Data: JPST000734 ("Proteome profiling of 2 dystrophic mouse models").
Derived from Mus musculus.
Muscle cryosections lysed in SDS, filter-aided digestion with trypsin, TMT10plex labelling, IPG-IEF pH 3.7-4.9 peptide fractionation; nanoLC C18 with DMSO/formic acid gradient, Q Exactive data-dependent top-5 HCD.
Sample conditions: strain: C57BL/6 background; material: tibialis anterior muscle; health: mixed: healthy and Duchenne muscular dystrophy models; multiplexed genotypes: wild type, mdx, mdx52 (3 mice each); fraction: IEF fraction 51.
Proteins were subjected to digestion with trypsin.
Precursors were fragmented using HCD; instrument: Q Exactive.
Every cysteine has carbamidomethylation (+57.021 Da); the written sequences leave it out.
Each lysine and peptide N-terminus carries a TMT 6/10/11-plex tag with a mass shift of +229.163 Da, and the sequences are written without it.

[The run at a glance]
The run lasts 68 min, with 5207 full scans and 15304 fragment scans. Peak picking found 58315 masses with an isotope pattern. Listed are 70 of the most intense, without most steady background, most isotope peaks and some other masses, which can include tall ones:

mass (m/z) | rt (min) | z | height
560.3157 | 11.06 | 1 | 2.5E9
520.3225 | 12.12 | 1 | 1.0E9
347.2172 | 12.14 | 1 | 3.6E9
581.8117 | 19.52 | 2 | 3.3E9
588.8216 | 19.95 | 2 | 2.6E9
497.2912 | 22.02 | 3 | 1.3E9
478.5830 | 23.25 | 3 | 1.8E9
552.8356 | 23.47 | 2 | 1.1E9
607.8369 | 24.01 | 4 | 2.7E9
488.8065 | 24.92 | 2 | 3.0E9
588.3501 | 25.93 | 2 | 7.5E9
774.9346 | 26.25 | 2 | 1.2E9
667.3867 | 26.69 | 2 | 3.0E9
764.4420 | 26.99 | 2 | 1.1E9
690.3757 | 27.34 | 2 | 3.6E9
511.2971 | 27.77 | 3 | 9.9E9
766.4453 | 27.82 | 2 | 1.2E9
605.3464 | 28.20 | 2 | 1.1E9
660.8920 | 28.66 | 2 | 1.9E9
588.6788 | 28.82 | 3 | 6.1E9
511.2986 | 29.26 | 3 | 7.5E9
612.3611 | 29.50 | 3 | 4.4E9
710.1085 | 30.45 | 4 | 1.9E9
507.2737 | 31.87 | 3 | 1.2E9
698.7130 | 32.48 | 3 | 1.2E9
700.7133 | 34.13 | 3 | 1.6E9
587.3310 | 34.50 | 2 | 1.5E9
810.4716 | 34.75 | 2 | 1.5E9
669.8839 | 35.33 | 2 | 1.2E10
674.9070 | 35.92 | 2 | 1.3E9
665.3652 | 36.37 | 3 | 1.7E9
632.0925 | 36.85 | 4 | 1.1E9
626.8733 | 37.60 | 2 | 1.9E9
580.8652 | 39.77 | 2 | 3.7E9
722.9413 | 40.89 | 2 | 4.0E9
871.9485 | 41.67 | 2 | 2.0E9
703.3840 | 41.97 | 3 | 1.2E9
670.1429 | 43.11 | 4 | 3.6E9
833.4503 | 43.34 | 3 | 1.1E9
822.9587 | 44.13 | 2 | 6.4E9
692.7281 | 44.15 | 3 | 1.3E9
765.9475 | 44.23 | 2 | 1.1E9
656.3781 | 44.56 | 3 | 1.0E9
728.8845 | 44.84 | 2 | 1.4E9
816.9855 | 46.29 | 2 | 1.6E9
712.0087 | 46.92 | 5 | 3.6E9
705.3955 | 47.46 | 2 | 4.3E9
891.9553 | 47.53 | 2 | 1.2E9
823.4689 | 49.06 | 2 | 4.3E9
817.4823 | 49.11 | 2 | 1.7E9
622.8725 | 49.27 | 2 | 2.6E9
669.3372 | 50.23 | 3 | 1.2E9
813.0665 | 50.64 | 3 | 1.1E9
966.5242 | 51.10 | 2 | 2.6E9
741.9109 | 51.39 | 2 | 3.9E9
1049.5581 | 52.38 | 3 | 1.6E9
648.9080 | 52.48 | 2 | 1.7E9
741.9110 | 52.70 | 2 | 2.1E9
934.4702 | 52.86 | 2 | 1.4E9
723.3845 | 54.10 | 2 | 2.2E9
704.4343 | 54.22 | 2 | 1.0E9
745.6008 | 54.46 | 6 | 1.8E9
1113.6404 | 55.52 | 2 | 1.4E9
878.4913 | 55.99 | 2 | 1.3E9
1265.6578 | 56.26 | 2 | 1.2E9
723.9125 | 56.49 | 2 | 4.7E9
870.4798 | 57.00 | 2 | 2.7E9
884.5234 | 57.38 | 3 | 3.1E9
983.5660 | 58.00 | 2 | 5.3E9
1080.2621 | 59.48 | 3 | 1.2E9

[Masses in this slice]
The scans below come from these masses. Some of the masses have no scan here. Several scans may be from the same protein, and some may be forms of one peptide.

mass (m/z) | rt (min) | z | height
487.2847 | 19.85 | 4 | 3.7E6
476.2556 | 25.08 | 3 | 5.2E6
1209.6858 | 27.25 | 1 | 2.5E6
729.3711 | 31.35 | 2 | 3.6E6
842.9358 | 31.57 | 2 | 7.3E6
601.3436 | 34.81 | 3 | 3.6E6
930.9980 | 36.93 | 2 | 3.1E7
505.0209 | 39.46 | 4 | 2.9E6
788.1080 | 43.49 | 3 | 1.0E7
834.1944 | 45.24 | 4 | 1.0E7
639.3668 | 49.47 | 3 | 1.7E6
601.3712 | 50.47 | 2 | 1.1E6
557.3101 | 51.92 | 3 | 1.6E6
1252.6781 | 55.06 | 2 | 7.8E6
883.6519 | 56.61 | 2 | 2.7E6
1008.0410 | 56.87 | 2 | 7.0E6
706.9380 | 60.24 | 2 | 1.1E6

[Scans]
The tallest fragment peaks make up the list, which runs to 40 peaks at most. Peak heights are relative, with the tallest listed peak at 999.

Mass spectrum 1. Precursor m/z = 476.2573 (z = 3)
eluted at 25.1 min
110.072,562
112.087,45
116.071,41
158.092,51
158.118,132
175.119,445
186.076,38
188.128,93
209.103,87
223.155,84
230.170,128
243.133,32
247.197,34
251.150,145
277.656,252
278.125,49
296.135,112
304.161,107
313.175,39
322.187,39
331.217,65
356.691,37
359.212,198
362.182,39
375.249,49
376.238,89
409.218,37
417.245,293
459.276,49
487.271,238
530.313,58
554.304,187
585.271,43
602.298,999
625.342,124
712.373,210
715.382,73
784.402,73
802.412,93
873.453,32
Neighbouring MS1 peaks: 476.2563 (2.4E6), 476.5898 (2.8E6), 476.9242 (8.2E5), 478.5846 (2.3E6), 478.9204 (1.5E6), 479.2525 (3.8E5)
Best candidate: EQDLSAHLER (confidence 0.75)
Peak identities: 110.072 -> imm H | 112.087 -> imm R-NH3 | 158.092 -> y1-NH3+ | 175.119 -> y1+ | 209.103 -> int(AH) | 223.155 -> int(HL-CO) | 230.170 -> whole tag | 243.133 -> int(LE) | 251.150 -> int(HL) | 277.656 -> y4++ | 278.125 -> int(SAH-H2O) | 296.135 -> int(SAH) | 304.161 -> y2+ | 313.175 -> y5++ | 322.187 -> int(AHL) | 331.217 -> a1+ | 356.691 -> y6++ | 359.212 -> b1+ | 409.218 -> int(LSAH) | 417.245 -> y3+ | 459.276 -> a2+ | 487.271 -> b2+ | 554.304 -> y4+ | 585.271 -> b3-NH3+ | 602.298 -> b3+ | 625.342 -> y5+ | 712.373 -> y6+ | 715.382 -> b4+ | 784.402 -> b5-H2O+ | 802.412 -> b5+ | 873.453 -> b6+

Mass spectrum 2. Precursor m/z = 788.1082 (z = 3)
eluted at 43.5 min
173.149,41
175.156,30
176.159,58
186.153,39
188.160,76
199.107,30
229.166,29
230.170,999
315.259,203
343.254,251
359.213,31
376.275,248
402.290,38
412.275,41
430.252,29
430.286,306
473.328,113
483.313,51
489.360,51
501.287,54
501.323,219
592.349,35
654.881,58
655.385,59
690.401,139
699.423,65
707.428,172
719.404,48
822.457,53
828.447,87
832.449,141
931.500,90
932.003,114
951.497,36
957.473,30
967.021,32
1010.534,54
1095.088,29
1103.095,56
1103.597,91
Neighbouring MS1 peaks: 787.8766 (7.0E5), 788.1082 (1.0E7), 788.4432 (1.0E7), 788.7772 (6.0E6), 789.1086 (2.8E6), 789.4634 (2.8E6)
Best candidate: ISAPTPEEKEDW[Dioxidation]IK (confidence 0.90)
Protein: Cytohesin-1 (Cyth1, Q9QX11)
Peak identities: 199.107 -> int(PT) | 230.170 -> whole tag | 315.259 -> a1+ | 343.254 -> b1+ | 376.275 -> y1+ | 402.290 -> a2+ | 412.275 -> b2-H2O+ | 430.286 -> b2+ | 473.328 -> a3+ | 483.313 -> b3-H2O+ | 489.360 -> y2+ | 501.323 -> b3+ | 654.881 -> y6++ | 655.385 -> y6++ iso1 | 690.401 -> y3-NH3+ | 699.423 -> b5+ | 707.428 -> y3+ | 719.404 -> y7++ | 822.457 -> y4+ | 828.447 -> b11++ | 832.449 -> y9++ | 931.500 -> y11++ | 932.003 -> y11++ iso1 | 951.497 -> y5+ | 957.473 -> int(PEEKED) | 967.021 -> y12++ | 1010.534 -> y13++

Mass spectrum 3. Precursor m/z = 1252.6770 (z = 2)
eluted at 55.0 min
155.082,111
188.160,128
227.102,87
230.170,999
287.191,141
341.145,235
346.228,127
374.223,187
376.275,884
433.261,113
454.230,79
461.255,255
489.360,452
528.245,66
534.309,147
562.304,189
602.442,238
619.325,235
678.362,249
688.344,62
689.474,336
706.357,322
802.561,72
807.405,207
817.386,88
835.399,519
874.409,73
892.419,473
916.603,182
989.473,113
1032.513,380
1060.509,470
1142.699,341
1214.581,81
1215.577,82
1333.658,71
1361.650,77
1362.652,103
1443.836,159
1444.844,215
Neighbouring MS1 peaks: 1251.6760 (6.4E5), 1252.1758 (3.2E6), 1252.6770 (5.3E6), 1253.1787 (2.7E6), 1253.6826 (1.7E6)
Best candidate: GSSTGSEGPAPGFPENLSLLK as its M+1 isotope (confidence 0.99)
Protein: 2-aminoethanethiol dioxygenase (Ado, Q6PDY2)
Peak identities: 155.082 -> int(GP) | 227.102 -> int(PE) | 230.170 -> whole tag | 287.191 -> b1+ | 341.145 -> int(PEN) | 346.228 -> a2+ | 374.223 -> b2+ | 376.275 -> y1+ | 433.261 -> a3+ | 454.230 -> int(PENL) | 461.255 -> b3+ | 489.360 -> y2+ | 528.245 -> int(PGFPE) | 534.309 -> a4+ | 562.304 -> b4+ | 602.442 -> y3+ | 619.325 -> b5+ | 678.362 -> a6+ | 688.344 -> b6-H2O+ | 689.474 -> y4+ | 706.357 -> b6+ | 802.561 -> y5+ | 807.405 -> a7+ | 817.386 -> b7-H2O+ | 835.399 -> b7+ | 874.409 -> b8-H2O+ | 892.419 -> b8+ | 916.603 -> y6+ | 989.473 -> b9+ | 1032.513 -> a10+ | 1060.509 -> b10+ | 1142.699 -> y8+ | 1214.581 -> b12+ | 1215.577 -> b12+ iso1 | 1333.658 -> a13+ | 1361.650 -> b13+ | 1362.652 -> b13+ iso1 | 1443.836 -> y11+ | 1444.844 -> y11+ iso1

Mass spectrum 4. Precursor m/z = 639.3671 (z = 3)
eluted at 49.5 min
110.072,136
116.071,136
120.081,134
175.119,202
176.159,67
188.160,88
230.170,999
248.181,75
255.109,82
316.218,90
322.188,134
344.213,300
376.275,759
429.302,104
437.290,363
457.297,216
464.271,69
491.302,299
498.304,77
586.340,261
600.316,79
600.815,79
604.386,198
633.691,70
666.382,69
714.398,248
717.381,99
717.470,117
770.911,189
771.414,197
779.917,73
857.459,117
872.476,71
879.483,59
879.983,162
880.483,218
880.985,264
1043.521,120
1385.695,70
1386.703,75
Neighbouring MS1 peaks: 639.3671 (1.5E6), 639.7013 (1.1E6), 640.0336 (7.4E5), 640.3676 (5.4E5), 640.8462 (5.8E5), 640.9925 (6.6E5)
Best candidate: NLEQE[Methyl]ADRLIDK (confidence 0.90)
Protein: Laminin subunit alpha-2 (Lama2, Q60675)
Peak identities: 230.170 -> whole tag | 316.218 -> a1+ | 344.213 -> b1+ | 376.275 -> y1+ | 429.302 -> a2+ | 437.290 -> y5++ | 457.297 -> b2+ | 491.302 -> y2+ | 498.304 -> int(DRLI) | 586.340 -> b3+ | 600.316 -> b8++ | 600.815 -> b8++ iso1 | 604.386 -> y3+ | 633.691 -> parent-NH3+++ | 714.398 -> b4+ | 717.470 -> y4+ | 770.911 -> b11++ | 771.414 -> b11++ iso1 | 857.459 -> b5+ | 1043.521 -> b7+

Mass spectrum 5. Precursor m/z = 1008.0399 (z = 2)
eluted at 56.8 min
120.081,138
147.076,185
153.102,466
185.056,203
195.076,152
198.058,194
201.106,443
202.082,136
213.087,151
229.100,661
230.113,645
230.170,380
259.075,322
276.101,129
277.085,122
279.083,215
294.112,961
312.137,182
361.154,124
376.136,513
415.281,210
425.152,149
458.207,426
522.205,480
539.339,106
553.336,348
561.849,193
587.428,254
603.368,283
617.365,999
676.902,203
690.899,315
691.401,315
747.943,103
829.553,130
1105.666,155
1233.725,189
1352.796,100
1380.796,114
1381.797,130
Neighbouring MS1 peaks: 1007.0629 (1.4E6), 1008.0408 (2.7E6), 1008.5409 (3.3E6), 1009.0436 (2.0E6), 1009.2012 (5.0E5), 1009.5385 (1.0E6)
Best candidate: KIEFEQFLPMM[Oxidation]Q (confidence 0.99)
Protein: Myosin light chain 1/3, skeletal muscle isoform (Myl1, P05977)
Peak identities: 120.081 -> imm F | 147.076 -> y1+ | 230.113 -> y2-CH4SO+ | 230.170 -> whole tag | 276.101 -> y2-H2O+ | 277.085 -> y2-NH3+ | 294.112 -> y2+ | 361.154 -> y3-CH4SO+ | 376.136 -> int(PMM[Oxidation]) | 425.152 -> y3+ | 458.207 -> y4-CH4SO+ | 522.205 -> y4+ | 587.428 -> b1+ | 617.365 -> b6++ | 690.899 -> b7++ | 691.401 -> b7++ iso1 | 829.553 -> b3+ | 1105.666 -> b5+ | 1233.725 -> b6+ | 1352.796 -> a7+ | 1380.796 -> b7+ | 1381.797 -> b7+ iso1

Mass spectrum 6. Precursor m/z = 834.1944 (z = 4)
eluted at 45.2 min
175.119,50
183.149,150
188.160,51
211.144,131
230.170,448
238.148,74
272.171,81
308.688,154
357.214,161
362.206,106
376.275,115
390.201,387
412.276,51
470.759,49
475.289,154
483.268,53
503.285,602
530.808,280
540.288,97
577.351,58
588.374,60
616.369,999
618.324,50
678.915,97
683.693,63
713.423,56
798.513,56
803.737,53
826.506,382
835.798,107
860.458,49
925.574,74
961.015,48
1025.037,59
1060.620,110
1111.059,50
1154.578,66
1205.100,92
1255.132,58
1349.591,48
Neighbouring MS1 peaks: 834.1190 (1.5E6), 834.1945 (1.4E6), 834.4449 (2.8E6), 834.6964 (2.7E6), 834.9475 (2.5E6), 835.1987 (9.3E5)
Best candidate: CILPLVTSGDEEEEKDYKGPNPR (confidence 0.99)
Protein: Endoplasmic reticulum lectin 1 (Erlec1, Q8VEH8)
Peak identities: 175.119 -> y1+ | 183.149 -> int(LP-CO) | 211.144 -> int(LP) | 230.170 -> whole tag | 272.171 -> y2+ | 362.206 -> a1+ | 390.201 -> b1+ | 475.289 -> a2+ | 483.268 -> y4+ | 503.285 -> b2+ | 530.808 -> y7++ | 540.288 -> y5+ | 588.374 -> a3+ | 616.369 -> b3+ | 683.693 -> y13+++ | 713.423 -> b4+ | 798.513 -> a5+ | 803.737 -> y17+++ | 826.506 -> b5+ | 925.574 -> b6+ | 1025.037 -> y13++ | 1111.059 -> y15++ | 1154.578 -> y16++ | 1205.100 -> y17++

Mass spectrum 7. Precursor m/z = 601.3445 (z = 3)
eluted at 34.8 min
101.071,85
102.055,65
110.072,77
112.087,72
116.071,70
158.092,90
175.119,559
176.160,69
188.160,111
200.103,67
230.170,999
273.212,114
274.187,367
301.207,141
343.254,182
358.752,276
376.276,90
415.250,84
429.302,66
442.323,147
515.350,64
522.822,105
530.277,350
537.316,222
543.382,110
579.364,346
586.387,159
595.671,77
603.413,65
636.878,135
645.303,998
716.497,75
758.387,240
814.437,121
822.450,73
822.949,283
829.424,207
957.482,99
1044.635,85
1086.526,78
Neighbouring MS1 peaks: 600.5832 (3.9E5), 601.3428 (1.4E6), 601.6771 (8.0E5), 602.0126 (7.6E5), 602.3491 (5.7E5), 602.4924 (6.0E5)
Best candidate: ANDDIAQEIAKR (confidence 0.99)
Protein: Protein O-glucosyltransferase 1 (Poglut1, Q8BYB9)
Peak identities: 101.071 -> imm Q | 102.055 -> imm E | 112.087 -> imm R-NH3 | 158.092 -> y1-NH3+ | 175.119 -> y1+ | 200.103 -> int(AQ) | 230.170 -> whole tag | 273.212 -> a1+ | 301.207 -> b1+ | 358.752 -> y4++ | 415.250 -> b2+ | 429.302 -> int(AK) | 515.350 -> y2-NH3+ | 522.822 -> y7++ | 530.277 -> b3+ | 579.364 -> y8++ | 586.387 -> y3-NH3+ | 595.671 -> parent-NH3+++ | 603.413 -> y3+ | 636.878 -> y9++ | 645.303 -> b4+ | 716.497 -> y4+ | 758.387 -> b5+ | 829.424 -> b6+ | 957.482 -> b7+ | 1044.635 -> y7+ | 1086.526 -> b8+

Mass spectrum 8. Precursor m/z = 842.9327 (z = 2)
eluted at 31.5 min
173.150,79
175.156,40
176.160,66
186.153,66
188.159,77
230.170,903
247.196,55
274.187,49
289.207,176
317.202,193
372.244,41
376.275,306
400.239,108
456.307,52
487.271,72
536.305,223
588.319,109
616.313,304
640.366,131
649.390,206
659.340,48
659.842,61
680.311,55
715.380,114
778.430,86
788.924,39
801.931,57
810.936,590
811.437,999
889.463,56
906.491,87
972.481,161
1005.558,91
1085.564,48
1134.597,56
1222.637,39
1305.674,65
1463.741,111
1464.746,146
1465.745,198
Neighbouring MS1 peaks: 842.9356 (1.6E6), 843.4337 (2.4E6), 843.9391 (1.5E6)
Best candidate: SM[Oxidation]SEVQELCK (confidence 0.99)
Protein: Troponin I, fast skeletal muscle (Tnni2, P13412)
Peak identities: 230.170 -> whole tag | 289.207 -> a1+ | 317.202 -> b1+ | 376.275 -> y1+ | 400.239 -> b2-CH4SO+ | 487.271 -> b3-CH4SO+ | 536.305 -> y2+ | 616.313 -> b4-CH4SO+ | 649.390 -> y3+ | 680.311 -> b4+ | 715.380 -> b5-CH4SO+ | 778.430 -> y4+ | 810.936 -> parent-CH4SO++ | 811.437 -> parent-CH4SO++ iso1 | 889.463 -> y5-NH3+ | 906.491 -> y5+ | 972.481 -> b7-CH4SO+ | 1005.558 -> y6+ | 1085.564 -> b8-CH4SO+ | 1134.597 -> y7+

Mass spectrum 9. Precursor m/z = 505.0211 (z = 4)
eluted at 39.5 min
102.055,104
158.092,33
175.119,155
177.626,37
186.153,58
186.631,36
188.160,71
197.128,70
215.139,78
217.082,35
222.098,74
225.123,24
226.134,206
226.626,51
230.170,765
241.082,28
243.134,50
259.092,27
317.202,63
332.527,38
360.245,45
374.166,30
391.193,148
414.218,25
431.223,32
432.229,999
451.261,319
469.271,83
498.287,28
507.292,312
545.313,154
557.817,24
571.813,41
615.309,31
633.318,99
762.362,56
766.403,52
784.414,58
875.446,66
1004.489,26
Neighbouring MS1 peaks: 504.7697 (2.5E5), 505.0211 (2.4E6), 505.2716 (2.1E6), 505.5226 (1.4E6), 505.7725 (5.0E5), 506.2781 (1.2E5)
Best candidate: Q[Deamidated]RAEAARELEELSER (confidence 0.75) or QRAEAARELEELSER as its M+1 isotope (confidence 0.10)
Deamidation and a 13C precursor both add about 1 Da.
Protein: Myosin-7B (Myh7b, A2AQP0)
Peak identities for the leading candidate: 102.055 -> imm E | 158.092 -> y1-NH3+ | 175.119 -> y1+ | 230.170 -> whole tag | 374.166 -> y3-NH3+ | 391.193 -> y3+ | 498.287 -> b2-NH3+ | 507.292 -> b7++ | 571.813 -> b8++ | 615.309 -> y5-H2O+ | 633.318 -> y5+ | 762.362 -> y6+ | 875.446 -> y7+ | 1004.489 -> y8+

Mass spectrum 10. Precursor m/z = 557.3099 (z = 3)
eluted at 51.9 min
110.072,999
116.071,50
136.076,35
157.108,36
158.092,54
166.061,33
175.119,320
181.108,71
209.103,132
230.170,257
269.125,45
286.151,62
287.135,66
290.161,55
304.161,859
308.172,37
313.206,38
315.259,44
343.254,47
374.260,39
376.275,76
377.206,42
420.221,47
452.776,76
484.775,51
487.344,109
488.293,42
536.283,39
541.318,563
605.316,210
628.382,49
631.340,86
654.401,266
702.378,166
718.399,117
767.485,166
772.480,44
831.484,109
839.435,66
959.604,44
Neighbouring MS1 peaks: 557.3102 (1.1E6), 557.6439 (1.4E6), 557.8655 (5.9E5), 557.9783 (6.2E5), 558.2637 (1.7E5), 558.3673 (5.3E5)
Best candidate: M[Oxidation]LDIIHAVIDER (confidence 0.99)
Protein: Propionyl-CoA carboxylase beta chain, mitochondrial (Pccb, Q99MN9)
Peak identities: 110.072 -> imm H | 157.108 -> y1-H2O+ | 158.092 -> y1-NH3+ | 175.119 -> y1+ | 181.108 -> int(HA-CO) | 209.103 -> int(HA) | 230.170 -> whole tag | 286.151 -> y2-H2O+ | 287.135 -> y2-NH3+ | 304.161 -> y2+ | 308.172 -> int(HAV) | 377.206 -> b1+ | 420.221 -> y7++ | 484.775 -> b6++ | 541.318 -> b3-CH4SO+ | 605.316 -> b3+ | 631.340 -> y5+ | 654.401 -> b4-CH4SO+ | 702.378 -> y6+ | 718.399 -> b4+ | 767.485 -> b5-CH4SO+ | 831.484 -> b5+ | 839.435 -> y7+

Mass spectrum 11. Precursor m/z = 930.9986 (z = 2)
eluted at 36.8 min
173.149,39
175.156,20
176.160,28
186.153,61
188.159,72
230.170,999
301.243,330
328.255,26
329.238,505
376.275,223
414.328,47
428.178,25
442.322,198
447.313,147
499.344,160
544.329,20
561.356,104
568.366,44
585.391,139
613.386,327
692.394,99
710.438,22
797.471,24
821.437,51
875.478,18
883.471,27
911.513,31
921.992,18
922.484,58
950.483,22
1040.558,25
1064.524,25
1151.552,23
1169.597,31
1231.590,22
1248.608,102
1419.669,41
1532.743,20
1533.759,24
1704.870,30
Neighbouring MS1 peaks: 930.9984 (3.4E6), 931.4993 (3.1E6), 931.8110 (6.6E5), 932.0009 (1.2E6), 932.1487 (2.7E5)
Best candidate: VLGNPSNEEMNAK (confidence 0.99)
Protein: Myosin light chain 1/3, skeletal muscle isoform (Myl1, P05977)
Peak identities: 230.170 -> whole tag | 301.243 -> a1+ | 329.238 -> b1+ | 376.275 -> y1+ | 414.328 -> a2+ | 428.178 -> int(PSNE) | 442.322 -> b2+ | 447.313 -> y2+ | 499.344 -> b3+ | 544.329 -> y3-NH3+ | 561.356 -> y3+ | 585.391 -> a4+ | 613.386 -> b4+ | 692.394 -> y4+ | 710.438 -> b5+ | 797.471 -> b6+ | 821.437 -> y5+ | 911.513 -> b7+ | 921.992 -> parent-H2O++ | 922.484 -> parent-NH3++ | 950.483 -> y6+ | 1040.558 -> b8+ | 1064.524 -> y7+ | 1151.552 -> y8+ | 1169.597 -> b9+ | 1231.590 -> y9-NH3+ | 1248.608 -> y9+ | 1419.669 -> y11+ | 1532.743 -> y12+ | 1533.759 -> y12+ iso1

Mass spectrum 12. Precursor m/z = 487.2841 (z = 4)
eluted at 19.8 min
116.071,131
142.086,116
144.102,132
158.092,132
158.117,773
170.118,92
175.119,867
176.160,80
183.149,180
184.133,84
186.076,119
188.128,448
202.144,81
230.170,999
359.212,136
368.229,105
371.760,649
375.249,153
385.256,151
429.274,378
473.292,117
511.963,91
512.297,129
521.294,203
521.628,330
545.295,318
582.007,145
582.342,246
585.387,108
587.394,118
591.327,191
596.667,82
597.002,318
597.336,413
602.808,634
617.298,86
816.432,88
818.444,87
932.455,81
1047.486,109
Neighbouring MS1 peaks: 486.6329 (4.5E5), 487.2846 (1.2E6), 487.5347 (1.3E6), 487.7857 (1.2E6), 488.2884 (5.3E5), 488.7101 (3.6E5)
Best candidate: EEEKDDKPIR (confidence 0.99)
Protein: 26S proteasome regulatory subunit 7 (Psmc2, P46471)
Peak identities: 158.092 -> y1-NH3+ | 175.119 -> y1+ | 230.170 -> whole tag | 359.212 -> b1+ | 368.229 -> y3-NH3+ | 371.760 -> y4++ | 385.256 -> y3+ | 429.274 -> y5++ | 521.294 -> b7+++ | 521.628 -> b7+++ iso1 | 545.295 -> b5++ | 602.808 -> b6++ | 617.298 -> b3+

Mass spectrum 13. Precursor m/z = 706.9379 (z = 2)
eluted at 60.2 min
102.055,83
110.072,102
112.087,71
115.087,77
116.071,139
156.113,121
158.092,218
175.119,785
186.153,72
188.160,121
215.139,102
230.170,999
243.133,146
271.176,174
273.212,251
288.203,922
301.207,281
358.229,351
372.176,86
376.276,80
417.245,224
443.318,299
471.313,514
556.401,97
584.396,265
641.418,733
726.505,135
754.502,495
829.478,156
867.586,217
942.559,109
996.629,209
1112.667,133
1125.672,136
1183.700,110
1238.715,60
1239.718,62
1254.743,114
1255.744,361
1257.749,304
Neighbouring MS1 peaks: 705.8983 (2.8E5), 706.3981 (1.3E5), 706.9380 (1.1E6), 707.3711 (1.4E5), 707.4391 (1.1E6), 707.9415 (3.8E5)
Best candidate: AGLLGILEELR (confidence 0.99)
Protein: Myosin-7B (Myh7b, A2AQP0)
Peak identities: 102.055 -> imm E | 112.087 -> imm R-NH3 | 158.092 -> y1-NH3+ | 175.119 -> y1+ | 215.139 -> int(LE-CO) | 230.170 -> whole tag | 243.133 -> int(LE) | 271.176 -> y2-NH3+ | 273.212 -> a1+ | 288.203 -> y2+ | 301.207 -> b1+ | 358.229 -> b2+ | 372.176 -> int(LEE) | 417.245 -> y3+ | 443.318 -> a3+ | 471.313 -> b3+ | 556.401 -> a4+ | 584.396 -> b4+ | 641.418 -> b5+ | 726.505 -> a6+ | 754.502 -> b6+ | 829.478 -> y7+ | 867.586 -> b7+ | 942.559 -> y8+ | 996.629 -> b8+ | 1112.667 -> y10+ | 1125.672 -> b9+

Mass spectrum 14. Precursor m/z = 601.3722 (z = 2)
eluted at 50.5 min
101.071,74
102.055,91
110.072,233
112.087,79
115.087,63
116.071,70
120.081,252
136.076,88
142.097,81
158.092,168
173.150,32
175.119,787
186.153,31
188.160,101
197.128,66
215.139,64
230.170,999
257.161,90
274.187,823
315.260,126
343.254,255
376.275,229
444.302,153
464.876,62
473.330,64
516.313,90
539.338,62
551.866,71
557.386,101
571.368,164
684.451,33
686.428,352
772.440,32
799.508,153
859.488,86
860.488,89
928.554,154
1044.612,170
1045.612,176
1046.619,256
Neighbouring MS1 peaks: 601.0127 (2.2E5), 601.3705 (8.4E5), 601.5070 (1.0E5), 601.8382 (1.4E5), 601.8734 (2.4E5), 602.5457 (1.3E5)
Best candidate: LTIELEVR (confidence 0.99)
Protein: Laminin subunit alpha-2 (Lama2, Q60675)
Peak identities: 102.055 -> imm E | 112.087 -> imm R-NH3 | 158.092 -> y1-NH3+ | 175.119 -> y1+ | 197.128 -> int(TI-H2O) | 215.139 -> int(TI) | 230.170 -> whole tag | 257.161 -> y2-NH3+ | 274.187 -> y2+ | 315.260 -> a1+ | 343.254 -> b1+ | 444.302 -> b2+ | 516.313 -> y4+ | 557.386 -> b3+ | 686.428 -> b4+ | 799.508 -> b5+ | 859.488 -> y7+ | 860.488 -> y7+ iso1 | 928.554 -> b6+

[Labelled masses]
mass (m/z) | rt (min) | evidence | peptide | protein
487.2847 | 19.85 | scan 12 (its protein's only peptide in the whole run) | EEEKDDKPIR | Psmc2 (rests on one peptide)
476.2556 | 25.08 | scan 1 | EQDLSAHLER (uncertain) | -
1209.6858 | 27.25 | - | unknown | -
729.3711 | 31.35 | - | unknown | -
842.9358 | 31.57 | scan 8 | SM[Oxidation]SEVQELCK | Tnni2
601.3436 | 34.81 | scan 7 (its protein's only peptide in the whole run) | ANDDIAQEIAKR | Poglut1 (rests on one peptide)
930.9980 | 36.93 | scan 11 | VLGNPSNEEMNAK | Myl1
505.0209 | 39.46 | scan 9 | Q[Deamidated]RAEAARELEELSER (uncertain) | Myh7b
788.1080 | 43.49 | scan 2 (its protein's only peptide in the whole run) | ISAPTPEEKEDW[Dioxidation]IK | Cyth1 (rests on one peptide)
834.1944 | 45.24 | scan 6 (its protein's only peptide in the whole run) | CILPLVTSGDEEEEKDYKGPNPR | Erlec1 (rests on one peptide)
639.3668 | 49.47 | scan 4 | NLEQE[Methyl]ADRLIDK | Lama2
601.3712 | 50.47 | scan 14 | LTIELEVR | Lama2
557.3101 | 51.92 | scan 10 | M[Oxidation]LDIIHAVIDER | Pccb
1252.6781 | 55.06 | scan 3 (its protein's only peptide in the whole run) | GSSTGSEGPAPGFPENLSLLK as its M+1 isotope | Ado (rests on one peptide)
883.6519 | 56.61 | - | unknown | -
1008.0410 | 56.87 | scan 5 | KIEFEQFLPMM[Oxidation]Q | Myl1
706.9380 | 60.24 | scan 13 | AGLLGILEELR | Myh7b

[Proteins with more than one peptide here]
- Scans 4 and 14: 2 peptides of Laminin subunit alpha-2 (Lama2, Q60675). These scans cover residues 2097-2108 and 2783-2790 of its 3118 residues.
- Scans 5 and 11: 2 peptides of Myosin light chain 1/3, skeletal muscle isoform (Myl1, P05977). These scans cover residues 88-112 of its 188 residues.
- Scans 9 and 13: 2 peptides of Myosin-7B (Myh7b, A2AQP0). These scans cover residues 774-784 and 1142-1156 of its 1941 residues.